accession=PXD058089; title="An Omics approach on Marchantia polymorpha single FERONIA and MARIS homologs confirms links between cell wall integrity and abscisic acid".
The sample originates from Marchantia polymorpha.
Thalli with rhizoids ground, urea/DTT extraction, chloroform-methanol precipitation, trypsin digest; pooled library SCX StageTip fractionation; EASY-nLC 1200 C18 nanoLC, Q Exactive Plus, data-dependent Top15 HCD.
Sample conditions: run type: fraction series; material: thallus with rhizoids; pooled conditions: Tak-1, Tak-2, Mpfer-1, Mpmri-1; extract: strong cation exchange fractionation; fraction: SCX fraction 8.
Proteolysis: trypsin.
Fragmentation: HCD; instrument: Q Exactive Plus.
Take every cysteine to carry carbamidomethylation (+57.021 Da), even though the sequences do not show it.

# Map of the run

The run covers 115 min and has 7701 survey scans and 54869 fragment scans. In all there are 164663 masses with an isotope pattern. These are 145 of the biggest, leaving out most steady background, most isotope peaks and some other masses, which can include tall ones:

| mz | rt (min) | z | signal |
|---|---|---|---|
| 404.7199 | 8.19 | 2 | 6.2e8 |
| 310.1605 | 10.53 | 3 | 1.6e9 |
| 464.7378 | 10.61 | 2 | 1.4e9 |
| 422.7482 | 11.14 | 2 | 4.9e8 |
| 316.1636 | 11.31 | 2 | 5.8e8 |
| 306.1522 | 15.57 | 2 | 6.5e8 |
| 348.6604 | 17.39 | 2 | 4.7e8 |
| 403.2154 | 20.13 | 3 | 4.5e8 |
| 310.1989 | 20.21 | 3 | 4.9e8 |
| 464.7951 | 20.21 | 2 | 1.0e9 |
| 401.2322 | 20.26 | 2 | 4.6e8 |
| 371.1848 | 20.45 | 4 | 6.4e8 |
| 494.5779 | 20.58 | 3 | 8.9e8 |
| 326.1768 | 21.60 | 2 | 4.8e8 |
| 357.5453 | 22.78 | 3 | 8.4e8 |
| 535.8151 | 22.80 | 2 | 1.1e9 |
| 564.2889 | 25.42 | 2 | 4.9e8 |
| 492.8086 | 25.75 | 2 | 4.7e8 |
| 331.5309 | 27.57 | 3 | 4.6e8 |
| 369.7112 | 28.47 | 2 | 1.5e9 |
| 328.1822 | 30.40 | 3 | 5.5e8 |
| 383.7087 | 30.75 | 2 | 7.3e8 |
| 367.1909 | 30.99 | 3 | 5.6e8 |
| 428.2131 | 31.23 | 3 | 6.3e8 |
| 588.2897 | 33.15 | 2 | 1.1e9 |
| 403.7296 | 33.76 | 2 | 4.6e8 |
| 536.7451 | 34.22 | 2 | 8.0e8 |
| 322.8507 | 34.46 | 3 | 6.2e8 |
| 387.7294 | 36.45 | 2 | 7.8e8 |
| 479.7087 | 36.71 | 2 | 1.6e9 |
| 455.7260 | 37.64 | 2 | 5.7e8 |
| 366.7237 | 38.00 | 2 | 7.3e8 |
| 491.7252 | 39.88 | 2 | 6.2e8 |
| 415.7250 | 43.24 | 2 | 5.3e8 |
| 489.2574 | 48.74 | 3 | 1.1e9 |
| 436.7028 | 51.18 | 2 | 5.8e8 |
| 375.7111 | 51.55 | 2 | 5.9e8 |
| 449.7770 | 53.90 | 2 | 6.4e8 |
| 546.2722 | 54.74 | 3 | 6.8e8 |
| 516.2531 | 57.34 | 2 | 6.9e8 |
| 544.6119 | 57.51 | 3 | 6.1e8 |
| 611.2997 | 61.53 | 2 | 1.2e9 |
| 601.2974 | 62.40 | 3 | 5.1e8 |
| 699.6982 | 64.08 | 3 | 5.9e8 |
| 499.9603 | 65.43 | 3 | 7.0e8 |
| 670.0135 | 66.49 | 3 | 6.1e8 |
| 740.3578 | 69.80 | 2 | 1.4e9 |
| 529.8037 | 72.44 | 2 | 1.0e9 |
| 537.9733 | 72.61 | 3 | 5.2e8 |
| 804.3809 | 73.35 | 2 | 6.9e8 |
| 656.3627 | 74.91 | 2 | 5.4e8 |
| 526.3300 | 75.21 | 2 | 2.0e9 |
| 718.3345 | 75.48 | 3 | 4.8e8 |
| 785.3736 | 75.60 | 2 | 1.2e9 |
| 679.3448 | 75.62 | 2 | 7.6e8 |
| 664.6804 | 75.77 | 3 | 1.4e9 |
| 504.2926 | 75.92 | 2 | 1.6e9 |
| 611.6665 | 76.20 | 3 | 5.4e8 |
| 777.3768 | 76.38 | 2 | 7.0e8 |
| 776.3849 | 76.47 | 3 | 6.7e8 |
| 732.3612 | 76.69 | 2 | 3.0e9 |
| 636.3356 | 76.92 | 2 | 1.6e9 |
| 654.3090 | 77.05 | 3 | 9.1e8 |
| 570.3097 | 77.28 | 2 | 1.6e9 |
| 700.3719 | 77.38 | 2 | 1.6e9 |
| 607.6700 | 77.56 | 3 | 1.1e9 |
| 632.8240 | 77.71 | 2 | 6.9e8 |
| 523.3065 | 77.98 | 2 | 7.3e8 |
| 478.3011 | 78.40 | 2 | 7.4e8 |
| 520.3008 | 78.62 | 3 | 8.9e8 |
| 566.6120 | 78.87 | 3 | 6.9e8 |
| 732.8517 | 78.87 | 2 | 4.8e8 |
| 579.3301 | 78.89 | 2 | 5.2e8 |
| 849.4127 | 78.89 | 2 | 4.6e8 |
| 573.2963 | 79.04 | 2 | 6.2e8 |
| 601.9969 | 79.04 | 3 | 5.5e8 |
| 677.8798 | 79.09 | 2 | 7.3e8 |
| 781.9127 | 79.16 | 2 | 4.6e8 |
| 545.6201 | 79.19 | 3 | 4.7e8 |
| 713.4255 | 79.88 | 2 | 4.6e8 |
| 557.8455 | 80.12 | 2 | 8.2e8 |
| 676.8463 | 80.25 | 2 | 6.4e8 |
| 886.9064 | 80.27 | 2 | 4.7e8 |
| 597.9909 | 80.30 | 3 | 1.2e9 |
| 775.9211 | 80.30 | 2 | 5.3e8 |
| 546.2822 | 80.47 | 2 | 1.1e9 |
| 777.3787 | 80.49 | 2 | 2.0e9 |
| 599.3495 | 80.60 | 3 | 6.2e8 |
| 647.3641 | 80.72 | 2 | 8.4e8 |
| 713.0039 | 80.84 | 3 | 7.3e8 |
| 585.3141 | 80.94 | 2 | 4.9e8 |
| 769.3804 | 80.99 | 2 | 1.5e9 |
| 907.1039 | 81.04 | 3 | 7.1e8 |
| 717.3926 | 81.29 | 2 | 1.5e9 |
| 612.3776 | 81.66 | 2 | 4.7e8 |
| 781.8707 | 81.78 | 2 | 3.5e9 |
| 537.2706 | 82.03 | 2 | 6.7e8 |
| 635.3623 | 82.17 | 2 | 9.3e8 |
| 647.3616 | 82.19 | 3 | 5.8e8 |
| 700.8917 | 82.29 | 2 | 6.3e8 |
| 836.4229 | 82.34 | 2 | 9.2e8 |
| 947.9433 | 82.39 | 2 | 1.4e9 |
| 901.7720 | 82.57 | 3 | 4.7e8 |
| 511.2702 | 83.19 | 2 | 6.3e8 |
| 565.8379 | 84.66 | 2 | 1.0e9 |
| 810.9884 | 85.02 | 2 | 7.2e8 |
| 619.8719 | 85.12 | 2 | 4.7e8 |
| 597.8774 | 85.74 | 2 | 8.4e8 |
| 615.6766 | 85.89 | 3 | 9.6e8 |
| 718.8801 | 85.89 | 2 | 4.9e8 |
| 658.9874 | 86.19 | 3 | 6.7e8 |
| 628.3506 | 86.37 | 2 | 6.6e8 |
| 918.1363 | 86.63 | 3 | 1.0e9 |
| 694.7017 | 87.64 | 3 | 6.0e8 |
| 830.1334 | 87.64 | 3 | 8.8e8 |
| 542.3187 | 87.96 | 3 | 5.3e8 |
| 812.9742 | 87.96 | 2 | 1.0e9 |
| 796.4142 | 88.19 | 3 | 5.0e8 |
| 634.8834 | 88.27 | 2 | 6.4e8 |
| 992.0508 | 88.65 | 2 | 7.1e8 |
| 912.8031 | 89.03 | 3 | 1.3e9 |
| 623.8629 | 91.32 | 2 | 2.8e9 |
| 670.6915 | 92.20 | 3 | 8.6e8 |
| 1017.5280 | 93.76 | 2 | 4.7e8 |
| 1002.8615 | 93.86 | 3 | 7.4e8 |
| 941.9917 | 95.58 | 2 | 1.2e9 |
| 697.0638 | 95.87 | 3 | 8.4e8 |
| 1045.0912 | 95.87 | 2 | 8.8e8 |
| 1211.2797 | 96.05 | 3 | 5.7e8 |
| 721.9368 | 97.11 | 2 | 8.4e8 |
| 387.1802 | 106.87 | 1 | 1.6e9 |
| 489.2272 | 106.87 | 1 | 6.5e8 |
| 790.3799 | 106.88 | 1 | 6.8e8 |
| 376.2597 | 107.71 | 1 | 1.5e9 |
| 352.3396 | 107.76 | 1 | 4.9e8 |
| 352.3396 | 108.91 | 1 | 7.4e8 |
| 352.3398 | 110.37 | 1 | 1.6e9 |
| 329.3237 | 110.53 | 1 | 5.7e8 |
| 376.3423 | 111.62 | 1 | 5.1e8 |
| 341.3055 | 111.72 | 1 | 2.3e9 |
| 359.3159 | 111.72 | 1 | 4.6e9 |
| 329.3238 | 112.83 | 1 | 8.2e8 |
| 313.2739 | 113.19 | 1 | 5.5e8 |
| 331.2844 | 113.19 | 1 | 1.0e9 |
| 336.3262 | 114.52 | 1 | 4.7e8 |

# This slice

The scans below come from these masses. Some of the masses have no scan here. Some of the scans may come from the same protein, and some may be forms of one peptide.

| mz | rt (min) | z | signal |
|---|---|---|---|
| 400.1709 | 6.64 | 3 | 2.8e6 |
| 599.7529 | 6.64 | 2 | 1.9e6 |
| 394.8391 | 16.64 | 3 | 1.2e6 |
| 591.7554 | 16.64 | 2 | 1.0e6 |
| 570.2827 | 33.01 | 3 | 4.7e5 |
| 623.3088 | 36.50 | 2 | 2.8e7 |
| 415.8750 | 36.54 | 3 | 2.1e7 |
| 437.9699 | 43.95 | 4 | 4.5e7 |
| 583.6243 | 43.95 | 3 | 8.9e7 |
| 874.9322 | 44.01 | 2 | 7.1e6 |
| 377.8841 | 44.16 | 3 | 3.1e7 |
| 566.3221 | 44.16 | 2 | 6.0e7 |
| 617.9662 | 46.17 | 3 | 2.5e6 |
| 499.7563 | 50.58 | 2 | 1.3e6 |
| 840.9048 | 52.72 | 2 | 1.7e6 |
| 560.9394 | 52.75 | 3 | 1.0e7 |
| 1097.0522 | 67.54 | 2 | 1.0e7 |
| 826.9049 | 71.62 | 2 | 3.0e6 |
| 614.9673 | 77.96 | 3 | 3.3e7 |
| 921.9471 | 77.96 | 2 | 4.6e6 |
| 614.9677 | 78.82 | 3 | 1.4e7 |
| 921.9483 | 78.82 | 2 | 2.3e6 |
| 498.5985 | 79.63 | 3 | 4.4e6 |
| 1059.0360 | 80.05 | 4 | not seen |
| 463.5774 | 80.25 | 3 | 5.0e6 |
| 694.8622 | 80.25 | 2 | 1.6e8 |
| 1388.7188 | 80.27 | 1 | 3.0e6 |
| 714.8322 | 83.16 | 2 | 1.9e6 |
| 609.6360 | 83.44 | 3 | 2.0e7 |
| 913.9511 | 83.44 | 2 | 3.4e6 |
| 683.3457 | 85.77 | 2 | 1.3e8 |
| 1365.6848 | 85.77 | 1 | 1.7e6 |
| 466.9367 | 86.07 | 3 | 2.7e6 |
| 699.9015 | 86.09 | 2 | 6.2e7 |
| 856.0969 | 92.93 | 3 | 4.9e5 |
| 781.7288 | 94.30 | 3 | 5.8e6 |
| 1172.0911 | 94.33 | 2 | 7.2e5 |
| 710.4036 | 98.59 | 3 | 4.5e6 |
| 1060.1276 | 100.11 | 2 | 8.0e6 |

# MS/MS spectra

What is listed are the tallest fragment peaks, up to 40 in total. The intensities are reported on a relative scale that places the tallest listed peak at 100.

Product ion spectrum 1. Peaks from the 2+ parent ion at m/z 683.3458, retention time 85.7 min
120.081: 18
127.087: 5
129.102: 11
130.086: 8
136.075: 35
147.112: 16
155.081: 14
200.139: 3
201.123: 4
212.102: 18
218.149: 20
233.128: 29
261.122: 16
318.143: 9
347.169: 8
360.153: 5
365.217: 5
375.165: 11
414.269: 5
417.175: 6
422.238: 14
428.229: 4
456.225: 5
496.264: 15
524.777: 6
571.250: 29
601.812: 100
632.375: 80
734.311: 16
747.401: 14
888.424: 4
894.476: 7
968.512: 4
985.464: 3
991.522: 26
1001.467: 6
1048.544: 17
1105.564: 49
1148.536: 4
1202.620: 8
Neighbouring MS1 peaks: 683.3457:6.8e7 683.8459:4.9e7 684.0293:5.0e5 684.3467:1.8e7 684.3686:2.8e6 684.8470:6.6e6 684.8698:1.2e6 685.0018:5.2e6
Peak labels:
601.812: y12²⁺
632.375: y6
1105.564: y11
136.075: immonium Y
571.250: int PGGPFD
233.128: a2
991.522: y9
218.149: y2
212.102: int PGG
120.081: immonium F
1048.544: y10
147.112: y1
261.122: b2
734.311: b7
496.264: y9²⁺
155.081: int PG
422.238: y4
747.401: y7
129.102: y1-H2O
375.165: b4
318.143: b3
1202.620: y12
130.086: y1-NH3
347.169: a4
894.476: y8
1001.467: b10
524.777: y10²⁺
417.175: int GPFD
365.217: y3
360.153: int PFD
456.225: int PGGPF
127.087: int PG-CO
201.123: y2-NH3
1148.536: b11
200.139: y2-H2O
ID: YPGGPFDPLGFAK (confidence 99%)
Source protein: Chlorophyll a-b binding protein, chloroplastic (AXG93_1502s1100, A0A176WCV3)

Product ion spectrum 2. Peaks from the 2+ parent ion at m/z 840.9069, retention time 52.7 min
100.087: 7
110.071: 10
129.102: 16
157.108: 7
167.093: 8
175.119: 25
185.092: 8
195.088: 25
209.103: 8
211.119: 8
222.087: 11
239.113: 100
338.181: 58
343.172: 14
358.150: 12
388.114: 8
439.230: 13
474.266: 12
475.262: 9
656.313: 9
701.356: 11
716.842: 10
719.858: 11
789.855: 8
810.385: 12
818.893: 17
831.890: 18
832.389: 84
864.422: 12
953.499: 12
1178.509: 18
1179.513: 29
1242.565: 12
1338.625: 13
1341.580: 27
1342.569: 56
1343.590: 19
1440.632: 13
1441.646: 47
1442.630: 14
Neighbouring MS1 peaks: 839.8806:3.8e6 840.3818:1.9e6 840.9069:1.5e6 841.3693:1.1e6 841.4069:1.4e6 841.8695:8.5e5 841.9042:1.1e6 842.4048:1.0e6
Peak labels:
832.389: precursor-NH3²⁺
338.181: y2
175.119: y1
831.890: precursor-H2O²⁺
343.172: b3
439.230: y3
1338.625: y11
1242.565: b11
953.499: b9
157.108: y1-H2O
ID: RGEGPTLIECETYR (confidence 90%)
Source protein: Pyruvate dehydrogenase E1 component subunit alpha (AXG93_1052s1020, A0A176VU04)

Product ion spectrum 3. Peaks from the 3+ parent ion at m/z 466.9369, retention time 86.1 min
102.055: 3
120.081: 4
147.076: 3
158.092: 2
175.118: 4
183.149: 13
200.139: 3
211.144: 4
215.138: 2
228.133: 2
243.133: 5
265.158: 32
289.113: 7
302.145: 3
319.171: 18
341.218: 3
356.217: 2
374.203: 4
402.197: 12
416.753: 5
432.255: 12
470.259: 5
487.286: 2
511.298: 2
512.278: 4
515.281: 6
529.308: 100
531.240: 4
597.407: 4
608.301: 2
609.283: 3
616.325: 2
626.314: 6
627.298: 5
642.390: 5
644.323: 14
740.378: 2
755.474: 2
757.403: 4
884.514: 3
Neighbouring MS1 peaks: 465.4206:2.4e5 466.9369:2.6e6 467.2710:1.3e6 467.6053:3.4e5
Peak labels:
529.308: y5
265.158: y5²⁺
319.171: y3
644.323: b6
183.149: int LP-CO
432.255: y4
402.197: b4
289.113: b3
515.281: b5
626.314: b6-H2O
470.259: int NLIE
642.390: y6
627.298: b6-NH3
243.133: int IE
211.144: int LP
175.118: y1
757.403: b7
512.278: y5-NH3
374.203: a4
102.055: immonium E
147.076: a2
302.145: y3-NH3
884.514: y8
200.139: int NL-CO
341.218: int NLI
215.138: int IE-CO
755.474: y7
511.298: y5-H2O
356.217: int LIE
616.325: a6
228.133: int NL
487.286: a5
740.378: b7-NH3
158.092: y1-NH3
ID: SSNLIEILPISGR (confidence 99%)
Source protein: High-affinity nitrate transporter (AXG93_4604s1050, A0A176W0C9)

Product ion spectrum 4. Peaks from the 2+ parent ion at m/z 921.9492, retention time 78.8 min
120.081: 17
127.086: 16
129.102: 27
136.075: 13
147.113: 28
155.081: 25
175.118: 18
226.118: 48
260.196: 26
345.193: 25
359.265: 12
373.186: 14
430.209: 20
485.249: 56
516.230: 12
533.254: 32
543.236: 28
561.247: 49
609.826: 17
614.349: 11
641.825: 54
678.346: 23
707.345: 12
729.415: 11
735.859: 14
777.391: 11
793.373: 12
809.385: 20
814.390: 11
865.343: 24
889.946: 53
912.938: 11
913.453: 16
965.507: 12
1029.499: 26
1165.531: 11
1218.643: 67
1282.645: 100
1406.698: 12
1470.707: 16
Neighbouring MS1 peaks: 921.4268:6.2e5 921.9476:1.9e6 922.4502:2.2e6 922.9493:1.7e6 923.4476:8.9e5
Peak labels:
1282.645: y12
1218.643: y12-CH4SO
641.825: y12²⁺
889.946: precursor-CH4SO²⁺
561.247: b6
226.118: b3
533.254: a6
147.113: y1
543.236: b6-H2O
129.102: y1-H2O
260.196: y2
1029.499: y9
345.193: a4
155.081: b2
678.346: y6
809.385: y15²⁺
430.209: b5
609.826: y12-CH4SO²⁺
120.081: immonium F
1470.707: y14
127.086: a2
735.859: y14²⁺
373.186: b4
707.345: y13²⁺
1406.698: y14-CH4SO
359.265: y3
793.373: y7
965.507: y9-CH4SO
814.390: b9
912.938: precursor-H2O²⁺
614.349: y6-CH4SO
777.391: y15-CH4SO²⁺
ID: GPAFGMPGVHVDGM(+15.99)DVLK (confidence 99%)
Source protein: Pyruvate dehydrogenase E1 component subunit alpha (AXG93_1052s1020, A0A176VU04)

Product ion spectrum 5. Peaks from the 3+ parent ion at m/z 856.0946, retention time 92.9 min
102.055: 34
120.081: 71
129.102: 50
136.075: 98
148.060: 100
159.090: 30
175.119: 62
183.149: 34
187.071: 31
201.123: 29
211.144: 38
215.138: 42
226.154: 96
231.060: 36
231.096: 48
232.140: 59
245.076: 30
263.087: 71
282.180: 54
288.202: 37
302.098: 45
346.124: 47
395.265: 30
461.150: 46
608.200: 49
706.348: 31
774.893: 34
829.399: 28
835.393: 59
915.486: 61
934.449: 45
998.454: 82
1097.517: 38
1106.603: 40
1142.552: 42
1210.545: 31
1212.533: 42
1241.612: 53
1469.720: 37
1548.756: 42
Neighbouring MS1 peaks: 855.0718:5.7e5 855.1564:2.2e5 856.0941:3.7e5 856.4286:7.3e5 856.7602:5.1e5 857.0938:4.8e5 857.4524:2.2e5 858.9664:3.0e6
Peak labels:
136.075: immonium Y
998.454: y8
175.119: y1
835.393: y7
232.140: y2
1241.612: b11
934.449: y8-CH4SO
302.098: b3
1142.552: b10
1212.533: y10
1097.517: y9
1469.720: b13
102.055: immonium E
187.071: b2
706.348: y6
ID: ADDLLITRDEVLDVYEDM(+15.99)VLGR (confidence 99%)
Source protein: Pyruvate dehydrogenase E1 component subunit alpha (AXG93_1052s1020, A0A176VU04)

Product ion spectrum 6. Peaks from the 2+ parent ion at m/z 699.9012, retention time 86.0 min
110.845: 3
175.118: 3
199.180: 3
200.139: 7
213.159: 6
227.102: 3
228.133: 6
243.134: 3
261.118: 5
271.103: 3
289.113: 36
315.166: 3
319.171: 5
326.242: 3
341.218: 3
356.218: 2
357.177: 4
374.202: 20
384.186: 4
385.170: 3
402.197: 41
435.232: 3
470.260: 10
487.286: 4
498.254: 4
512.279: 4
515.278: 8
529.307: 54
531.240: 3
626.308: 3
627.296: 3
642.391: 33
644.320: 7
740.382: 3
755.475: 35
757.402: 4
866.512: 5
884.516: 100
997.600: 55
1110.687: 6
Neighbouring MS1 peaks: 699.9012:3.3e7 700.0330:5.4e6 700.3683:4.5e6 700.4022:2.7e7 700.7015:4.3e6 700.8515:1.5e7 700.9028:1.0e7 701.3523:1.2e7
Same neutral mass as scan 3, at another charge and at about the same time. Shared peaks include scan 3's b6, b7, y1, y3, y5, y6, y7 and y8.
Peak labels:
884.516: y8
997.600: y9
529.307: y5
402.197: b4
289.113: b3
755.475: y7
642.391: y6
374.202: a4
470.260: int NLIE
515.278: b5
644.320: b6
200.139: int NL-CO
228.133: int NL
1110.687: y10
319.171: y3
866.512: y8-H2O
261.118: a3
384.186: b4-H2O
498.254: b5-NH3
487.286: a5
512.279: y5-NH3
757.402: b7
627.296: b6-NH3
626.308: b6-H2O
243.134: int IE
271.103: b3-H2O
385.170: b4-NH3
175.118: y1
341.218: int NLI
740.382: b7-NH3
315.166: int SNL
356.218: int LIE
ID: SSNLIEILPISGR (confidence 99%)
Source protein: High-affinity nitrate transporter (AXG93_4604s1050, A0A176W0C9)

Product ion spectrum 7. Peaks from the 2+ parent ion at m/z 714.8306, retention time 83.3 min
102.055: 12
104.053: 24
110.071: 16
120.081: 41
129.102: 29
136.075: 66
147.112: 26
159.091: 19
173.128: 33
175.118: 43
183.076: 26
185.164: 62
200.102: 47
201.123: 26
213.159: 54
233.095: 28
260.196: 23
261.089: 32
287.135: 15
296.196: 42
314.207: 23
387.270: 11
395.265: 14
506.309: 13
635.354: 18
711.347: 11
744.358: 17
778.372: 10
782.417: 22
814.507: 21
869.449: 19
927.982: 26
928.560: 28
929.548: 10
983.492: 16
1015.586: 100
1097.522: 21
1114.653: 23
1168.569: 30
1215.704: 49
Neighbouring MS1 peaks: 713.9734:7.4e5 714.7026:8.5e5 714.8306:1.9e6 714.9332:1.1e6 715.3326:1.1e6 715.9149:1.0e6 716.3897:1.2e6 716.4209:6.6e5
Peak labels:
175.118: y1
120.081: immonium F
261.089: b2
1168.569: y10
233.095: a2
104.053: immonium M
782.417: y6
869.449: y7
635.354: y5
983.492: y8
506.309: y4
102.055: immonium E
ID: MEANNSFEALFR (confidence 99%)
Source protein: HSF-type DNA-binding domain-containing protein (MARPO_0018s0001, A0A2R6XFA9)

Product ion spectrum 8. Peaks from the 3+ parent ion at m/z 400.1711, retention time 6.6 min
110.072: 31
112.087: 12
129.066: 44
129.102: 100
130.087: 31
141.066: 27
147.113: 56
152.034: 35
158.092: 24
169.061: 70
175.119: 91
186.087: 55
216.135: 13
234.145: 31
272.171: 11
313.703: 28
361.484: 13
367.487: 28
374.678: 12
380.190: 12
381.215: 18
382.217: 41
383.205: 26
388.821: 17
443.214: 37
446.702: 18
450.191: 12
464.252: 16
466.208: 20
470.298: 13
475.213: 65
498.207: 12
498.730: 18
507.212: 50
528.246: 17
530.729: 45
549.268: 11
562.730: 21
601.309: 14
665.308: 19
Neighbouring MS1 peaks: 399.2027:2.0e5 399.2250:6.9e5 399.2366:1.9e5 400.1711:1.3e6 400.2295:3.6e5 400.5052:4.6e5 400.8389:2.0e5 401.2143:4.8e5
Peak labels:
129.102: y1-H2O
169.061: b2-NH3
475.213: y9-CH4SO²⁺
147.113: y1
186.087: b2
507.212: y9²⁺
234.145: y2
130.087: y1-NH3
110.072: immonium H
158.092: a2
562.730: y10-NH3²⁺
665.308: y5
381.215: y3
528.246: y4
464.252: y4-CH4SO
601.309: y5-CH4SO
216.135: y2-H2O
450.191: y7²⁺
498.207: y9-H2O²⁺
ID: GQGGSM(+15.99)HM(+15.99)FSK (confidence 99%)
Source protein: Pyruvate dehydrogenase E1 component subunit alpha (AXG93_1052s1020, A0A176VU04)

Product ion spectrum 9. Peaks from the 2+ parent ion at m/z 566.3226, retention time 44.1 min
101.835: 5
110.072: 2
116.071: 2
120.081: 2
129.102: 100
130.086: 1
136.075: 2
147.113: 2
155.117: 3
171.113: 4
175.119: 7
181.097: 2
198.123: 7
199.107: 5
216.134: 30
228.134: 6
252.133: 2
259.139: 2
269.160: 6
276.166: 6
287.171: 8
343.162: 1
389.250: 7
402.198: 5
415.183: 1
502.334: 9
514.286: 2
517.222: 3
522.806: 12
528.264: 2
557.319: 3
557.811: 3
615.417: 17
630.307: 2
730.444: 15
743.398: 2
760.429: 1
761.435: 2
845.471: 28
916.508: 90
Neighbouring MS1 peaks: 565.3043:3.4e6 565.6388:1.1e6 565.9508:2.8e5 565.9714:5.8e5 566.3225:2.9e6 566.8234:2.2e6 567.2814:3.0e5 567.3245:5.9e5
Peak labels:
916.508: y8
216.134: b2
845.471: y7
615.417: y5
730.444: y6
522.806: y9²⁺
502.334: y4
287.171: b3
175.119: y1
389.250: y3
198.123: b2-H2O
269.160: b3-H2O
276.166: y2
199.107: b2-NH3
402.198: b4
557.319: precursor-H2O²⁺
517.222: b5
557.811: precursor-NH3²⁺
259.139: y2-NH3
743.398: b7
630.307: b6
415.183: int ADDL
ID: SKADDLLITR (confidence 99%)
Source protein: Pyruvate dehydrogenase E1 component subunit alpha (AXG93_1052s1020, A0A176VU04)

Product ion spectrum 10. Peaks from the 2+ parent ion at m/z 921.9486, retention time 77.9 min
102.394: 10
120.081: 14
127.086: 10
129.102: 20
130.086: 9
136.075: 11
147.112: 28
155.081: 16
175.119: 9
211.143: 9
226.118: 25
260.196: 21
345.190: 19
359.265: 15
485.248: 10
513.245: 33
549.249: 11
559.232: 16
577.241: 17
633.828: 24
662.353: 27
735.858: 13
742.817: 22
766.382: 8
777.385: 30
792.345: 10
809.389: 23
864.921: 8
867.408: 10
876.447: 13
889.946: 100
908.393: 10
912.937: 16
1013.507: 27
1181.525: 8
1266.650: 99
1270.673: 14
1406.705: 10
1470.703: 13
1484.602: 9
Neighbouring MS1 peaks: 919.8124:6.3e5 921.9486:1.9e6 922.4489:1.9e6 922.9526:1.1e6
Same precursor as scan 4. A modification may sit on another residue here, which would move the fragments between the two sites. Shared peaks include scan 4's b2, b3, y1, y2, y3, y14, y14²⁺ and y15²⁺.
Peak labels:
889.946: precursor-CH4SO²⁺
1266.650: y12
513.245: b6-CH4SO
777.385: y7
147.112: y1
1013.507: y9
662.353: y6
226.118: b3
633.828: y12²⁺
809.389: y15²⁺
742.817: b15²⁺
260.196: y2
129.102: y1-H2O
577.241: b6
912.937: precursor-H2O²⁺
155.081: b2
559.232: b6-H2O
359.265: y3
120.081: immonium F
735.858: y14²⁺
876.447: y8
1470.703: y14
549.249: a6
127.086: a2
792.345: b16²⁺
1406.705: y14-CH4SO
130.086: y1-NH3
766.382: b9-CH4SO
ID: GPAFGM(+15.99)PGVHVDGMDVLK (confidence 99%)
Source protein: Pyruvate dehydrogenase E1 component subunit alpha (AXG93_1052s1020, A0A176VU04)

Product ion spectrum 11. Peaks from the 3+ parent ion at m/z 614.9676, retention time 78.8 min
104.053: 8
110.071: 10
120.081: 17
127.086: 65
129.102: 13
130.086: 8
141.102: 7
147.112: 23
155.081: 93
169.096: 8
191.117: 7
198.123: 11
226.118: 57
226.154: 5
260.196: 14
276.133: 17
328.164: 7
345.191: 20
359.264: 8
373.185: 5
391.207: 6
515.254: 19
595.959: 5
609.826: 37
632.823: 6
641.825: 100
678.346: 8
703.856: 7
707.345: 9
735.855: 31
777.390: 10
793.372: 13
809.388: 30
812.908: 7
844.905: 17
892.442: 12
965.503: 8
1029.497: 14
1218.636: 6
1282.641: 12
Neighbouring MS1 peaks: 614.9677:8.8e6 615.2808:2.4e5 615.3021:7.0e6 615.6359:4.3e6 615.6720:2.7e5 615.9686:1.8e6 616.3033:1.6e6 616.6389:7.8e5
Same neutral mass as scan 10, at another charge. A modification may sit on another residue here, which would move the fragments between the two sites. The peaks in common include scan 10's b2, b3, y1, y2, y3, y14²⁺ and y15²⁺.
Peak labels:
641.825: y12²⁺
155.081: b2
127.086: a2
226.118: b3
609.826: y12-CH4SO²⁺
735.855: y14²⁺
809.388: y15²⁺
147.112: y1
345.191: a4
515.254: y9²⁺
276.133: int AFG
844.905: y16²⁺
120.081: immonium F
1029.497: y9
260.196: y2
129.102: y1-H2O
793.372: y7
892.442: y8
1282.641: y12
198.123: a3
777.390: y15-CH4SO²⁺
110.071: immonium H
707.345: y13²⁺
678.346: y6
169.096: int PA
104.053: immonium M
965.503: y9-CH4SO
130.086: y1-NH3
359.264: y3
812.908: y16-CH4SO²⁺
703.856: y14-CH4SO²⁺
141.102: int PA-CO
391.207: int PGVH
1218.636: y12-CH4SO
632.823: y12-H2O²⁺
373.185: b4
595.959: y17³⁺
ID: GPAFGMPGVHVDGM(+15.99)DVLK (confidence 99%)
Source protein: Pyruvate dehydrogenase E1 component subunit alpha (AXG93_1052s1020, A0A176VU04)

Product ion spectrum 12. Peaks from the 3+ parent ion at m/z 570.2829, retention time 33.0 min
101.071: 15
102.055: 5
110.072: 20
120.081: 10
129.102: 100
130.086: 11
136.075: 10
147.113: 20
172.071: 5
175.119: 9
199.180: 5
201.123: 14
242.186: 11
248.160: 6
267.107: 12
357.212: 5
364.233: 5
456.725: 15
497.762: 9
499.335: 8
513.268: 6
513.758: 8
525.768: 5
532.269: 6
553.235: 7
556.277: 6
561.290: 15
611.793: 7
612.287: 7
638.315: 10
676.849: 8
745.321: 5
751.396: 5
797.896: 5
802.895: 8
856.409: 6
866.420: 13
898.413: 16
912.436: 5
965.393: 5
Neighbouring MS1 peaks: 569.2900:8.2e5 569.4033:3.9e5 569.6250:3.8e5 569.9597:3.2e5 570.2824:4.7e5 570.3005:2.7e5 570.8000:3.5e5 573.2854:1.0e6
Peak labels:
110.072: immonium H
101.071: immonium Q
175.119: y1
676.849: y11²⁺
611.793: y10-NH3²⁺
612.287: y5
532.269: y14³⁺
556.277: y9²⁺
797.896: y14²⁺
172.071: b2
102.055: immonium E
ID: NGGQLQEELKGHENR (confidence 90%)
Source protein: UDENN domain-containing protein (Mp_5g20500, A0AAF6BKF1)

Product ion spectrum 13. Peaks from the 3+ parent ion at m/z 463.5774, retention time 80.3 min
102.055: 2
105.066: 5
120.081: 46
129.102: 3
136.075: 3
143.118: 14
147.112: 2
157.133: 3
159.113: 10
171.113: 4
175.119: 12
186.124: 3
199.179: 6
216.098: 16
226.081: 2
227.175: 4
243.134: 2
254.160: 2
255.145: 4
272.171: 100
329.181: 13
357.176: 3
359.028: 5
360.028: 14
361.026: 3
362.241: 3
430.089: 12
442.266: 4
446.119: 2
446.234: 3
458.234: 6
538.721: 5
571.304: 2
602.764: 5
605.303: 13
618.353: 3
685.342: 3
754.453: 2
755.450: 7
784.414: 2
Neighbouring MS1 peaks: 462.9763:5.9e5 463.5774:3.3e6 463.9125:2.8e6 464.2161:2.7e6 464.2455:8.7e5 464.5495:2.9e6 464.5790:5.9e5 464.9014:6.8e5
Peak labels:
272.171: y2
120.081: immonium F
216.098: b2
605.303: y5
329.181: b3
175.119: y1
458.234: y4
199.179: int LL-CO
442.266: b4
255.145: y2-NH3
227.175: int LL
357.176: int LEN
571.304: b5
243.134: int LE
784.414: b7
102.055: immonium E
254.160: y2-H2O
ID: SQLLENVFADPR (confidence 99%)
Source protein: Pyruvate dehydrogenase E1 component subunit alpha (AXG93_1052s1020, A0A176VU04)

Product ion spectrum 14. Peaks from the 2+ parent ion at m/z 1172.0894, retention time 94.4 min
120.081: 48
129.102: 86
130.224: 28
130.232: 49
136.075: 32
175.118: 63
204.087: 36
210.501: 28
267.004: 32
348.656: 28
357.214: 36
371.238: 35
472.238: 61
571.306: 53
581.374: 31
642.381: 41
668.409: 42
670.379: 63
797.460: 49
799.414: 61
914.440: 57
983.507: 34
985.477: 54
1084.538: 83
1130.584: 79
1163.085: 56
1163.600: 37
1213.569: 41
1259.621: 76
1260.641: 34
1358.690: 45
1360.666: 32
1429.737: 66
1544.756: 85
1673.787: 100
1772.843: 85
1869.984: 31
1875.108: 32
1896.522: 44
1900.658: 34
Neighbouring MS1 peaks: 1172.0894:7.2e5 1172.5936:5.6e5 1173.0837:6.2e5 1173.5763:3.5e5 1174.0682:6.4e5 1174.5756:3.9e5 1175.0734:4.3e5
Peak labels:
1673.787: y15
1544.756: y14
1772.843: y16
1084.538: b10
1130.584: y10
1259.621: y11
1429.737: y13
670.379: b6
175.118: y1
472.238: b4
799.414: b7
914.440: b8
1163.085: precursor-H2O²⁺
985.477: b9
571.306: b5
797.460: y7
120.081: immonium F
1358.690: y12
668.409: y6
642.381: a6
357.214: b3
371.238: y3
983.507: y9
1360.666: b12
581.374: y5
ID: KIDDVVEDAVEFADESPLPVR (confidence 99%)
Source protein: Pyruvate dehydrogenase E1 component subunit alpha (AXG93_1052s1020, A0A176VU04)

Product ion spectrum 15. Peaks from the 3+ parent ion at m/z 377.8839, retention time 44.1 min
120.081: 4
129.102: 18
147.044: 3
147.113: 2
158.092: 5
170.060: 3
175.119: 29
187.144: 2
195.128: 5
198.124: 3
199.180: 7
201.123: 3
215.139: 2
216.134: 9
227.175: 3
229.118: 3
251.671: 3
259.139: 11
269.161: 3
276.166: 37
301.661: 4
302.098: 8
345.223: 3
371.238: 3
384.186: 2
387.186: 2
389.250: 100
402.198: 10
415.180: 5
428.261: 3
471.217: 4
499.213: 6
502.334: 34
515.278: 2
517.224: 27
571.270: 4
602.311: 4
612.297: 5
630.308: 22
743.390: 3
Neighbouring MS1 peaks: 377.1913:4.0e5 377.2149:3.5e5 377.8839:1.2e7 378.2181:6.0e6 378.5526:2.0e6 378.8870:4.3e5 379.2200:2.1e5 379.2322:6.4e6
Same neutral mass as scan 9, in a different charge state and at about the same time. Recurring here: that scan's b4, b5, b6, b7, y1, y2, y3 and y4.
Peak labels:
389.250: y3
276.166: y2
502.334: y4
175.119: y1
517.224: b5
630.308: b6
259.139: y2-NH3
402.198: b4
216.134: b2
302.098: int ADD
199.180: int LL-CO
499.213: b5-H2O
415.180: int ADDL
612.297: b6-H2O
158.092: y1-NH3
195.128: y3²⁺
602.311: a6
201.123: int DL-CO
371.238: y3-H2O
269.161: b3-H2O
743.390: b7
251.671: y4²⁺
198.124: b2-H2O
229.118: int DL
227.175: int LL
187.144: int IT-CO
215.139: int IT
384.186: b4-H2O
ID: SKADDLLITR (confidence 99%)
Source protein: Pyruvate dehydrogenase E1 component subunit alpha (AXG93_1052s1020, A0A176VU04)

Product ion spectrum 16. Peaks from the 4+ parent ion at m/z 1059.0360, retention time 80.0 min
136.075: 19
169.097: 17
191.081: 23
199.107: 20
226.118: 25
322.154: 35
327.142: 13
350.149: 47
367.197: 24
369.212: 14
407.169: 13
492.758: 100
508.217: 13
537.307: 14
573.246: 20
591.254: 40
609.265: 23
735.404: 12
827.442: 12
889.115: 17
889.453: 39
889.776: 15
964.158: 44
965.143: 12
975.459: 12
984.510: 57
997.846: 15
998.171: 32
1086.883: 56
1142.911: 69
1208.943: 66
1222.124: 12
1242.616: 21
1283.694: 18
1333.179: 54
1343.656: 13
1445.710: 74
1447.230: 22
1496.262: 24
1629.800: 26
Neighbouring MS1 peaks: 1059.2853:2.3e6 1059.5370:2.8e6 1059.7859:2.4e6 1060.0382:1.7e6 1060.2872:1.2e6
Peak labels:
492.758: y10²⁺
1445.710: y27²⁺
1142.911: y33³⁺
1208.943: y35³⁺
984.510: y10
1086.883: y31³⁺
1333.179: y25²⁺
350.149: b2
964.158: y27³⁺
591.254: b5-H2O
889.453: y25³⁺ iso1
322.154: a2
226.118: int PQ
1496.262: y28²⁺
367.197: int PTPA
609.265: b5
1242.616: b12
199.107: int TP
136.075: immonium Y
1283.694: y13
169.097: int PA
889.115: y25³⁺
997.846: y28³⁺
369.212: int PAVT
407.169: b3
1343.656: b13
508.217: b4
975.459: b9
827.442: y16²⁺
ID: YWGTTPTPAPAVTPQPNAEVKEEDRVDSIVPPSETAGIGR (confidence 90%)
Source protein: UDENN domain-containing protein (Mp_5g20500, A0AAF6BKF1)

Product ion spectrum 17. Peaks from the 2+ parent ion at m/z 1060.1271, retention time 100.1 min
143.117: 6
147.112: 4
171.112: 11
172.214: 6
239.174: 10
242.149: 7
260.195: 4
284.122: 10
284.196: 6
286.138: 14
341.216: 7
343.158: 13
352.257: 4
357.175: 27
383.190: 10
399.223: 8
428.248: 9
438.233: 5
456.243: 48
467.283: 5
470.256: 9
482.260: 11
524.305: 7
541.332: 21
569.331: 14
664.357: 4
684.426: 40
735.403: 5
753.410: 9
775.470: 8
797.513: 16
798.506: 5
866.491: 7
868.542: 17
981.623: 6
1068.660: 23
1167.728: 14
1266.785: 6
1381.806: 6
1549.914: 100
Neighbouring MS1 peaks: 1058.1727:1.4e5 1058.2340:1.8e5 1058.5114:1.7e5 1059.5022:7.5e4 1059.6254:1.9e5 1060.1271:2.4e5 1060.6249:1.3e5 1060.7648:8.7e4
Peak labels: no ion series assigned
ID: no reliable match

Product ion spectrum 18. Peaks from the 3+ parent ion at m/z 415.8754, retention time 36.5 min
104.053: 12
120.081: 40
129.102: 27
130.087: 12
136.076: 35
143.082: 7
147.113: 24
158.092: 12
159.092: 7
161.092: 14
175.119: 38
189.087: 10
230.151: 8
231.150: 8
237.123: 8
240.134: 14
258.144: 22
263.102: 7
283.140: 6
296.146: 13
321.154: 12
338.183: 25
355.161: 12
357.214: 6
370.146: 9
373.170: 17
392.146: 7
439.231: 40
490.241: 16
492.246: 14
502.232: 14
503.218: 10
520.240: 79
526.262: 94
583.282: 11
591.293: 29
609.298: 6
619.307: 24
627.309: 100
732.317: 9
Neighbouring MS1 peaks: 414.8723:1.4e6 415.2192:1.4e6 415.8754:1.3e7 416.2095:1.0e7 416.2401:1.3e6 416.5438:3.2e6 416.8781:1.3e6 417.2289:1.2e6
Peak labels:
627.309: y5
526.262: y4
520.240: b4
439.231: y3
120.081: immonium F
175.119: y1
136.076: immonium Y
338.183: y2
619.307: b5
258.144: b2
373.170: b3
161.092: int TS-CO
492.246: a4
240.134: b2-H2O
502.232: b4-H2O
321.154: y2-NH3
158.092: y1-NH3
355.161: b3-H2O
503.218: b4-NH3
189.087: int TS
230.151: a2
263.102: int DF
392.146: int EDF
609.298: y5-H2O
ID: KEDFVTSTYR (confidence 99%)
Source protein: Pyruvate dehydrogenase E1 component subunit alpha (AXG93_1052s1020, A0A176VU04)

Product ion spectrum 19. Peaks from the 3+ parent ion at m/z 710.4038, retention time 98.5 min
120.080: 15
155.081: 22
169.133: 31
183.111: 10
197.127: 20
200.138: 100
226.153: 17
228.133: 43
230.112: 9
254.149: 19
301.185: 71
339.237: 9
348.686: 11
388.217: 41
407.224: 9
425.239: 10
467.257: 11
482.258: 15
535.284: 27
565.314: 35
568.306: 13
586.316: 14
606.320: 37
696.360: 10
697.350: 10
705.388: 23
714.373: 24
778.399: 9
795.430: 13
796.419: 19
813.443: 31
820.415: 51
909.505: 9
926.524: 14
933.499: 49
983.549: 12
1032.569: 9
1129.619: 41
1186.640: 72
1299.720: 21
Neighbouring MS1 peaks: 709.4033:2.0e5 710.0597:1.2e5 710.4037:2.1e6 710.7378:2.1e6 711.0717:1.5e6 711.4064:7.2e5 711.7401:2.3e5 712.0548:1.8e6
Peak labels: no ion series assigned
ID: no confident match

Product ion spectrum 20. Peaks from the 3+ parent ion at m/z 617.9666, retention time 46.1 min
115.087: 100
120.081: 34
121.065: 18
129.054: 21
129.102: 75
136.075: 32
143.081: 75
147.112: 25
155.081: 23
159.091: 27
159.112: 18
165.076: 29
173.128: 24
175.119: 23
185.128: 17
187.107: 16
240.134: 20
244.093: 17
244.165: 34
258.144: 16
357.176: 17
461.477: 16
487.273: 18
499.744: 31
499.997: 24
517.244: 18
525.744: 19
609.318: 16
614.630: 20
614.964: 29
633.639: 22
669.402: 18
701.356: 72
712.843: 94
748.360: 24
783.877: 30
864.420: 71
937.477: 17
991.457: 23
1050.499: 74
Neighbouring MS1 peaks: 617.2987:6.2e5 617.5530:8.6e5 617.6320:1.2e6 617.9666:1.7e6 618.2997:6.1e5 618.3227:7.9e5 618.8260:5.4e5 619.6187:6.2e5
Peak labels: no ion series assigned
ID: unassigned

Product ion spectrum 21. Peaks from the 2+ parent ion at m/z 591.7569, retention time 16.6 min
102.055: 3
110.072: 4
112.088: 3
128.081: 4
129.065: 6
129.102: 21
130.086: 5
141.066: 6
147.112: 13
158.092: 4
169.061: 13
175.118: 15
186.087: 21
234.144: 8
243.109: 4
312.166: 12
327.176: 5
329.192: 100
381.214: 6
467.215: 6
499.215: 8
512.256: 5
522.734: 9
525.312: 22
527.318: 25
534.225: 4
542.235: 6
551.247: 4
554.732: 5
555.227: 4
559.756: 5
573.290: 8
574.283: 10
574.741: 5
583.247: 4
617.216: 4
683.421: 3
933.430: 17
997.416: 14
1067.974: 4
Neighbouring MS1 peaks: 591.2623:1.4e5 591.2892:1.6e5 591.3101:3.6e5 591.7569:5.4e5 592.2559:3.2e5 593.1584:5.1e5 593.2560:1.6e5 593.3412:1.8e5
Against scan 8, this peptide measures about 15.99 Da lighter. Recurring here: scan 8's b2, y1, y2 and y3. Moved by the same mass, divided by the ion's charge: that scan's y4 to 512.256, y9²⁺ to 499.215.
Peak labels:
129.102: y1-H2O
186.087: b2
997.416: y9
147.112: y1
169.061: b2-NH3
234.144: y2
499.215: y9²⁺
381.214: y3
467.215: y9-CH4SO²⁺
130.086: y1-NH3
512.256: y4
559.756: precursor-CH4SO²⁺
554.732: y10-NH3²⁺
243.109: b3
583.247: precursor-NH3²⁺
110.072: immonium H
158.092: a2
ID: GQGGSM(+15.99)HMFSK (confidence 95%)
Source protein: Pyruvate dehydrogenase E1 component subunit alpha (AXG93_1052s1020, A0A176VU04)

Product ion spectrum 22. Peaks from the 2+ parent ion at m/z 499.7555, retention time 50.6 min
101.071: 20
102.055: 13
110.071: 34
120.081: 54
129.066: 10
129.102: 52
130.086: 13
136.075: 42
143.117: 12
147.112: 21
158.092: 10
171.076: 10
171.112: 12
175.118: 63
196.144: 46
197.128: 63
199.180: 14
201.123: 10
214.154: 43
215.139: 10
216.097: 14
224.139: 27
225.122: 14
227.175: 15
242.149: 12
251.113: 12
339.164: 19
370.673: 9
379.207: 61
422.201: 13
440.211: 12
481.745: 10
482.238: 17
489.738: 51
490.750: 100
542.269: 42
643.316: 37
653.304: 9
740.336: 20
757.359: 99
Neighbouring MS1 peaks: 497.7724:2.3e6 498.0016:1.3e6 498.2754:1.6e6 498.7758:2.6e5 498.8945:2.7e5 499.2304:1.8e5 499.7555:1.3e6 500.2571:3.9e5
Peak labels:
490.750: precursor-H2O²⁺
757.359: y6
175.118: y1
379.207: y3
120.081: immonium F
214.154: a2
542.269: y4
136.075: immonium Y
643.316: y5
224.139: b2-H2O
101.071: a1
740.336: y6-NH3
339.164: b3-NH3
225.122: b2-NH3
216.097: int NT
440.211: b4-NH3
242.149: b2
158.092: y1-NH3
370.673: y6-NH3²⁺
ID: QLNTYGFR (confidence 99%)
Source protein: HSF-type DNA-binding domain-containing protein (MARPO_0018s0001, A0A2R6XFA9)

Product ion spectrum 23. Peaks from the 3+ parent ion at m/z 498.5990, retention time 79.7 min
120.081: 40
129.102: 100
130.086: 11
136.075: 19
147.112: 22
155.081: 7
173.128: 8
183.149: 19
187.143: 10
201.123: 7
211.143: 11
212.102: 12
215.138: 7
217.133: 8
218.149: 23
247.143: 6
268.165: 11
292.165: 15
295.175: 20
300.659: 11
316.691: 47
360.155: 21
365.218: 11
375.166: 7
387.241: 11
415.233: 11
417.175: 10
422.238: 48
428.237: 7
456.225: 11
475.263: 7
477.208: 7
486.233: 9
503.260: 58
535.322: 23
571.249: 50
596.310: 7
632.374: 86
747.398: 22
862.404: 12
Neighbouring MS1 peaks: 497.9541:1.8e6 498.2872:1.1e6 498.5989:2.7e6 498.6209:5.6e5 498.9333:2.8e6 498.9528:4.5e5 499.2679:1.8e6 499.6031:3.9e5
Compared with scan 1, the neutral mass is about 128.10 Da heavier. Shared peaks include scan 1's y1, y2, y3, y4, y6 and y7. Shifted by that mass: that scan's b4 to 503.260 (b5 here), b7 to 862.404 (b8 here).
Peak labels:
129.102: y1-H2O
632.374: y6
503.260: b5
571.249: int PGGPFD
422.238: y4
316.691: y6²⁺
120.081: immonium F
535.322: y5
218.149: y2
747.398: y7
147.112: y1
360.155: int PFD
136.075: immonium Y
183.149: int PL-CO
292.165: b2
212.102: int PGG
862.404: b8
456.225: int PGGPF
300.659: b6²⁺
365.218: y3
130.086: y1-NH3
211.143: int PL
268.165: y5²⁺
415.233: int PLGF
417.175: int GPFD
486.233: b5-NH3
475.263: a5
155.081: int PG
201.123: y2-NH3
375.166: int YPGG
ID: KYPGGPFDPLGFAK (confidence 99%)
Source protein: Chlorophyll a-b binding protein, chloroplastic (AXG93_1502s1100, A0A176WCV3)

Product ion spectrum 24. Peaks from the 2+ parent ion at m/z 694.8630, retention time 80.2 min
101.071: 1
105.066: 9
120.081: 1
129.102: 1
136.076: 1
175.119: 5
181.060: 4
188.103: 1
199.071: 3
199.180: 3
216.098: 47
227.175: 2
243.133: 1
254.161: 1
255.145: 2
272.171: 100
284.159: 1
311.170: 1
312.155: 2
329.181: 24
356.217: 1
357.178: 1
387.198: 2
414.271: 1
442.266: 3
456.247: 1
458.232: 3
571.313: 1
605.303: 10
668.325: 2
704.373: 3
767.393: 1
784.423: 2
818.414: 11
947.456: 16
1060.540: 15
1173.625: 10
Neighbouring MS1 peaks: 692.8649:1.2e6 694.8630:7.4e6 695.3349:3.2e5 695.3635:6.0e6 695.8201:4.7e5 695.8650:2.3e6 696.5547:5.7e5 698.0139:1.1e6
The same neutral mass as scan 13, in a different charge state and at about the same time. Shared peaks include scan 13's b3, b4, b5, b7, y1, y2, y4 and y5.
Peak labels:
272.171: y2
216.098: b2
329.181: b3
947.456: y8
1060.540: y9
818.414: y7
1173.625: y10
605.303: y5
175.119: y1
704.373: y6
199.071: b2-NH3
442.266: b4
199.180: int LL-CO
458.232: y4
227.175: int LL
784.423: b7
255.145: y2-NH3
312.155: b3-NH3
668.325: b6-NH3
387.198: y3
243.133: int LE
188.103: a2
120.081: immonium F
571.313: b5
311.170: b3-H2O
357.178: int LEN
414.271: a4
356.217: int LLE
101.071: immonium Q
254.161: y2-H2O
456.247: int LENV
767.393: b7-NH3
ID: SQLLENVFADPR (confidence 99%)
Source protein: Pyruvate dehydrogenase E1 component subunit alpha (AXG93_1052s1020, A0A176VU04)

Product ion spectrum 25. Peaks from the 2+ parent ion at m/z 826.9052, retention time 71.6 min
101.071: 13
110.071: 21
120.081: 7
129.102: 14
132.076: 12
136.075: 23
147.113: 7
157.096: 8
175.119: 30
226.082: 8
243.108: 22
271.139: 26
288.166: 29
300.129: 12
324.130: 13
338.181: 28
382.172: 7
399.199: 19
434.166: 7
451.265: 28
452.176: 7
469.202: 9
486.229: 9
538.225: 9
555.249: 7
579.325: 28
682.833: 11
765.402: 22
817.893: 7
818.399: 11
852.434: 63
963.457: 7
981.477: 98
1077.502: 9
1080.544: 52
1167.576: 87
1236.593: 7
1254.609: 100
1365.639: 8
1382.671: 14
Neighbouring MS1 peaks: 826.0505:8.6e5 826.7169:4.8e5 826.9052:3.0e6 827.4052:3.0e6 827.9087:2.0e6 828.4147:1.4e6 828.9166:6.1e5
Peak labels:
1254.609: y10
981.477: y7
1167.576: y9
852.434: y6
1080.544: y8
175.119: y1
451.265: y3
338.181: y2
579.325: y4
271.139: b3
136.075: immonium Y
243.108: int NQ
765.402: y5
399.199: b4
1382.671: y11
129.102: a2
101.071: immonium Q
300.129: int GNQ
682.833: y11-H2O²⁺
818.399: precursor-H2O²⁺ iso1
486.229: b5
469.202: b5-NH3
157.096: b2
1365.639: y11-NH3
1236.593: y10-H2O
963.457: y7-H2O
382.172: b4-NH3
817.893: precursor-H2O²⁺
555.249: b6-H2O
ID: VGNQSSVESWQLYR (confidence 99%)
Source protein: UDENN domain-containing protein (Mp_5g20500, A0AAF6BKF1)

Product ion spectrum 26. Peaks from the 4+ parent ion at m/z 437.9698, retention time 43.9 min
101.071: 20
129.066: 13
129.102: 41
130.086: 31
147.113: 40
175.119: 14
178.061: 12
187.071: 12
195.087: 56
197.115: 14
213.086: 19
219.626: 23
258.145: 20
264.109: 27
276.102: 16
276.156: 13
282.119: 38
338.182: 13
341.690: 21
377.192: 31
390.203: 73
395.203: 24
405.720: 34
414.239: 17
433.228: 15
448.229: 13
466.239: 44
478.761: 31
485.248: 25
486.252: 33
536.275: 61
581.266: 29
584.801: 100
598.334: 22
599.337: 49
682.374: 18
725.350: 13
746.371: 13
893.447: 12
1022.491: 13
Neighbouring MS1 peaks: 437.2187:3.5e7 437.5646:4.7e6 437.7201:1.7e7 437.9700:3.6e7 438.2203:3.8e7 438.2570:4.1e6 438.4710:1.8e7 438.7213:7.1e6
Peak labels:
584.801: y10²⁺
390.203: y10³⁺
536.275: y9²⁺
195.087: b2
466.239: b5
129.102: y1-H2O
147.113: y1
282.119: b3
377.192: b4-H2O
130.086: y1-NH3
478.761: y8²⁺
581.266: b6
264.109: b3-H2O
395.203: b4
258.145: y2-H2O
213.086: int DP
414.239: y7²⁺
276.156: y2
448.229: b5-H2O
338.182: int HSL
187.071: int AD
ID: GHSLADPDELRNPAEK (confidence 99%)
Source protein: Pyruvate dehydrogenase E1 component subunit alpha (AXG93_1052s1020, A0A176VU04)

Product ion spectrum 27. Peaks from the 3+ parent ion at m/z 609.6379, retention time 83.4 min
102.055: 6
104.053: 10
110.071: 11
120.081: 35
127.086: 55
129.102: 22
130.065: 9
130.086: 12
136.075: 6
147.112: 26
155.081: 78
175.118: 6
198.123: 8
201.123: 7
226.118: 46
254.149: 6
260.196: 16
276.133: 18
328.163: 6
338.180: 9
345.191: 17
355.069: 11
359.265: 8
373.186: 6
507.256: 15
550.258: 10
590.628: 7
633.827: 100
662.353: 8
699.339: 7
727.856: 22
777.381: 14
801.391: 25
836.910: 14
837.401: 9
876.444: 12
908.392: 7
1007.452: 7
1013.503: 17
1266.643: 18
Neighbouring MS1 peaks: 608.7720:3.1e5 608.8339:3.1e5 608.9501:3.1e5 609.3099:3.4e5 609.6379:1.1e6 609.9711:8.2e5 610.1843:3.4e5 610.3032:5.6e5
Compared with scan 11, this peptide measures about 15.99 Da lighter. The peaks in common include scan 11's b2, b3, b4, y1, y2 and y3. Shifted by that mass, divided by the ion's charge: that scan's y6 to 662.353, y7 to 777.381, y8 to 876.444, y9 to 1013.503, y9²⁺ to 507.256.
Peak labels:
633.827: y12²⁺
155.081: b2
127.086: a2
226.118: b3
120.081: immonium F
147.112: y1
801.391: y15²⁺
129.102: y1-H2O
727.856: y14²⁺
276.133: int AFG
1266.643: y12
1013.503: y9
345.191: a4
260.196: y2
507.256: y9²⁺
836.910: y16²⁺
777.381: y7
130.086: y1-NH3
876.444: y8
110.071: immonium H
104.053: immonium M
359.265: y3
662.353: y6
198.123: a3
590.628: y17³⁺
254.149: int PGV
373.186: b4
ID: GPAFGMPGVHVDGMDVLK (confidence 99%)
Source protein: Pyruvate dehydrogenase E1 component subunit alpha (AXG93_1052s1020, A0A176VU04)

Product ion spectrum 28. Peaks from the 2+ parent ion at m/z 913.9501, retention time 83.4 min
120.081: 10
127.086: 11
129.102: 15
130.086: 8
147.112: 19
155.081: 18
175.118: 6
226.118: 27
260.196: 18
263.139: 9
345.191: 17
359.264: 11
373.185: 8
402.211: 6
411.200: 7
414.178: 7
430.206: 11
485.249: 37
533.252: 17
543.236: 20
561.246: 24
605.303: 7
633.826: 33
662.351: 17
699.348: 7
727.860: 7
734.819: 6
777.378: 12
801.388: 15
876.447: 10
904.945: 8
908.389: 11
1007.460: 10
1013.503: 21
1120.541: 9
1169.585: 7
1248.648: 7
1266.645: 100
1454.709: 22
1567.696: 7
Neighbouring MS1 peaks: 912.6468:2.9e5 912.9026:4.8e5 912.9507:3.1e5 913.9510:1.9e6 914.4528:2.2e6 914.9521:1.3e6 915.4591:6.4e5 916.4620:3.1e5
Same neutral mass as scan 27, in a different charge state and at about the same time. Recurring here: scan 27's y6, y7, y8, y9, y12, y12²⁺, y14²⁺ and y15²⁺.
Peak labels:
1266.645: y12
633.826: y12²⁺
226.118: b3
561.246: b6
1454.709: y14
1013.503: y9
543.236: b6-H2O
147.112: y1
260.196: y2
155.081: b2
533.252: a6
662.351: y6
345.191: a4
801.388: y15²⁺
129.102: y1-H2O
777.378: y7
127.086: a2
430.206: b5
359.264: y3
876.447: y8
120.081: immonium F
130.086: y1-NH3
373.185: b4
904.945: precursor-H2O²⁺
1567.696: b16
727.860: y14²⁺
605.303: int PGVHVD
1169.585: y11
699.348: y13²⁺
402.211: a5
734.819: b15²⁺
ID: GPAFGMPGVHVDGMDVLK (confidence 99%)
Source protein: Pyruvate dehydrogenase E1 component subunit alpha (AXG93_1052s1020, A0A176VU04)

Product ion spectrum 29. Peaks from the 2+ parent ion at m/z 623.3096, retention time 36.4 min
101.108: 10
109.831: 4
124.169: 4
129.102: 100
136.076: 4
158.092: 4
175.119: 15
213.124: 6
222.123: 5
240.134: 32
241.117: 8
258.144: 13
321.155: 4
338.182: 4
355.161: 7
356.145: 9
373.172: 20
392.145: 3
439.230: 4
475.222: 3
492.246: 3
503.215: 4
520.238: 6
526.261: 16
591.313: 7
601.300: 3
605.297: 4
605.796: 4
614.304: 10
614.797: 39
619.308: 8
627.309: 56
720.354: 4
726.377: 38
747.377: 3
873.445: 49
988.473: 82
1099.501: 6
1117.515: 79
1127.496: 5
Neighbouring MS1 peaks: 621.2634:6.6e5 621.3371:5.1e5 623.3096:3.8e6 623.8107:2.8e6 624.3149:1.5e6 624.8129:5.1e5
Same neutral mass as scan 18, in a different charge state and at about the same time. Shared peaks include that scan's b3, b4, b5, y1, y2, y3, y4 and y5.
Peak labels:
988.473: y8
1117.515: y9
627.309: y5
873.445: y7
614.797: precursor-NH3²⁺
726.377: y6
240.134: b2-H2O
373.172: b3
526.261: y4
175.119: y1
258.144: b2
101.108: a1
614.304: precursor-H2O²⁺
356.145: b3-NH3
619.308: b5
241.117: b2-NH3
355.161: b3-H2O
591.313: a5
1099.501: y9-H2O
520.238: b4
503.215: b4-NH3
439.230: y3
158.092: y1-NH3
338.182: y2
720.354: b6
321.155: y2-NH3
136.076: immonium Y
392.145: int EDF
492.246: a4
601.300: b5-H2O
ID: KEDFVTSTYR (confidence 99%)
Source protein: Pyruvate dehydrogenase E1 component subunit alpha (AXG93_1052s1020, A0A176VU04)

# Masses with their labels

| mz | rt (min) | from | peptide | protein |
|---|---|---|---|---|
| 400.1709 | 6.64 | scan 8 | GQGGSM(+15.99)HM(+15.99)FSK | Pyruvate dehydrogenase E1 component subunit alpha (A0A176VU04) |
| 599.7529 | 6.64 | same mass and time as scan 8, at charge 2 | GQGGSM(+15.99)HM(+15.99)FSK | Pyruvate dehydrogenase E1 component subunit alpha (A0A176VU04) |
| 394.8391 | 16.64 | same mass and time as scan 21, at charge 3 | GQGGSM(+15.99)HMFSK | Pyruvate dehydrogenase E1 component subunit alpha (A0A176VU04) |
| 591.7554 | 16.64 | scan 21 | GQGGSM(+15.99)HMFSK | Pyruvate dehydrogenase E1 component subunit alpha (A0A176VU04) |
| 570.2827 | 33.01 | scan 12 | NGGQLQEELKGHENR | UDENN domain-containing protein (A0AAF6BKF1) |
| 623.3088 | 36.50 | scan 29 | KEDFVTSTYR | Pyruvate dehydrogenase E1 component subunit alpha (A0A176VU04) |
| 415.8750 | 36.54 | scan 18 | KEDFVTSTYR | Pyruvate dehydrogenase E1 component subunit alpha (A0A176VU04) |
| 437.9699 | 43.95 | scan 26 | GHSLADPDELRNPAEK | Pyruvate dehydrogenase E1 component subunit alpha (A0A176VU04) |
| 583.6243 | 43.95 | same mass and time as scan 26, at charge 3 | GHSLADPDELRNPAEK | Pyruvate dehydrogenase E1 component subunit alpha (A0A176VU04) |
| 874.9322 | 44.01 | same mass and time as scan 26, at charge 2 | GHSLADPDELRNPAEK | Pyruvate dehydrogenase E1 component subunit alpha (A0A176VU04) |
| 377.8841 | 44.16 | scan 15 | SKADDLLITR | Pyruvate dehydrogenase E1 component subunit alpha (A0A176VU04) |
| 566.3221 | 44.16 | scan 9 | SKADDLLITR | Pyruvate dehydrogenase E1 component subunit alpha (A0A176VU04) |
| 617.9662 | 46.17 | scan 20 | unlabelled | - |
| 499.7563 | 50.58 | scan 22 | QLNTYGFR | HSF-type DNA-binding domain-containing protein (A0A2R6XFA9) |
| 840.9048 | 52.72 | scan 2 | RGEGPTLIECETYR | Pyruvate dehydrogenase E1 component subunit alpha (A0A176VU04) |
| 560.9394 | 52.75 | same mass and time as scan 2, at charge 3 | RGEGPTLIECETYR | Pyruvate dehydrogenase E1 component subunit alpha (A0A176VU04) |
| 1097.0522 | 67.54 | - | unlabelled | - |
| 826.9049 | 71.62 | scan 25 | VGNQSSVESWQLYR | UDENN domain-containing protein (A0AAF6BKF1) |
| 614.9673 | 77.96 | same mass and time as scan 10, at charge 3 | GPAFGM(+15.99)PGVHVDGMDVLK | Pyruvate dehydrogenase E1 component subunit alpha (A0A176VU04) |
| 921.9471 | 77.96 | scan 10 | GPAFGM(+15.99)PGVHVDGMDVLK | Pyruvate dehydrogenase E1 component subunit alpha (A0A176VU04) |
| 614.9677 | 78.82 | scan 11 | GPAFGMPGVHVDGM(+15.99)DVLK | Pyruvate dehydrogenase E1 component subunit alpha (A0A176VU04) |
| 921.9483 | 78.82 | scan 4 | GPAFGMPGVHVDGM(+15.99)DVLK | Pyruvate dehydrogenase E1 component subunit alpha (A0A176VU04) |
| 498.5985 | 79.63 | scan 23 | KYPGGPFDPLGFAK | Chlorophyll a-b binding protein, chloroplastic (A0A176WCV3) |
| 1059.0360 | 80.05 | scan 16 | YWGTTPTPAPAVTPQPNAEVKEEDRVDSIVPPSETAGIGR | UDENN domain-containing protein (A0AAF6BKF1) |
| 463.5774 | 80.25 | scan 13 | SQLLENVFADPR | Pyruvate dehydrogenase E1 component subunit alpha (A0A176VU04) |
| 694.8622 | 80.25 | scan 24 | SQLLENVFADPR | Pyruvate dehydrogenase E1 component subunit alpha (A0A176VU04) |
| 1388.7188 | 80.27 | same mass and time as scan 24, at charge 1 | SQLLENVFADPR | Pyruvate dehydrogenase E1 component subunit alpha (A0A176VU04) |
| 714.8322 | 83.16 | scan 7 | MEANNSFEALFR | HSF-type DNA-binding domain-containing protein (A0A2R6XFA9) |
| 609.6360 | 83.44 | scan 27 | GPAFGMPGVHVDGMDVLK | Pyruvate dehydrogenase E1 component subunit alpha (A0A176VU04) |
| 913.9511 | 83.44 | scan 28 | GPAFGMPGVHVDGMDVLK | Pyruvate dehydrogenase E1 component subunit alpha (A0A176VU04) |
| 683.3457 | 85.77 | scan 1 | YPGGPFDPLGFAK | Chlorophyll a-b binding protein, chloroplastic (A0A176WCV3) |
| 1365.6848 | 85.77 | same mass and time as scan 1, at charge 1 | YPGGPFDPLGFAK | Chlorophyll a-b binding protein, chloroplastic (A0A176WCV3) |
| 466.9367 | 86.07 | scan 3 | SSNLIEILPISGR | High-affinity nitrate transporter (A0A176W0C9) |
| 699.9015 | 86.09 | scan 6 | SSNLIEILPISGR | High-affinity nitrate transporter (A0A176W0C9) |
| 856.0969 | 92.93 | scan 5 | ADDLLITRDEVLDVYEDM(+15.99)VLGR | Pyruvate dehydrogenase E1 component subunit alpha (A0A176VU04) |
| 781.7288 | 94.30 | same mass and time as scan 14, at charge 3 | KIDDVVEDAVEFADESPLPVR | Pyruvate dehydrogenase E1 component subunit alpha (A0A176VU04) |
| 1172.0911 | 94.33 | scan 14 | KIDDVVEDAVEFADESPLPVR | Pyruvate dehydrogenase E1 component subunit alpha (A0A176VU04) |
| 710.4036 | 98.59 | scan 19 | unlabelled | - |
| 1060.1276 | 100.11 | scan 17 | unlabelled | - |

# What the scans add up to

- Scans 1 and 23: 2 peptides of Chlorophyll a-b binding protein, chloroplastic (AXG93_1502s1100, A0A176WCV3). These scans cover residues 166-179 of its 243 residues.
- Scans 2, 4, 5, 8, 9, 10, 11, 13, 14, 15, 18, 21, 24, 26, 27, 28 and 29: 9 peptides of Pyruvate dehydrogenase E1 component subunit alpha (AXG93_1052s1020, A0A176VU04). These scans cover residues 78-101, 139-148, 177-187, 284-301, 315-328, 331-346 and 379-411 of its 435 residues.
- Scans 7 and 22: 2 peptides of HSF-type DNA-binding domain-containing protein (MARPO_0018s0001, A0A2R6XFA9). These scans cover residues 108-115 and 306-317 of its 512 residues.
- Scans 12, 16 and 25: 3 peptides of UDENN domain-containing protein (Mp_5g20500, A0AAF6BKF1). These scans cover residues 779-818, 958-972 and 1166-1179 of its 1218 residues.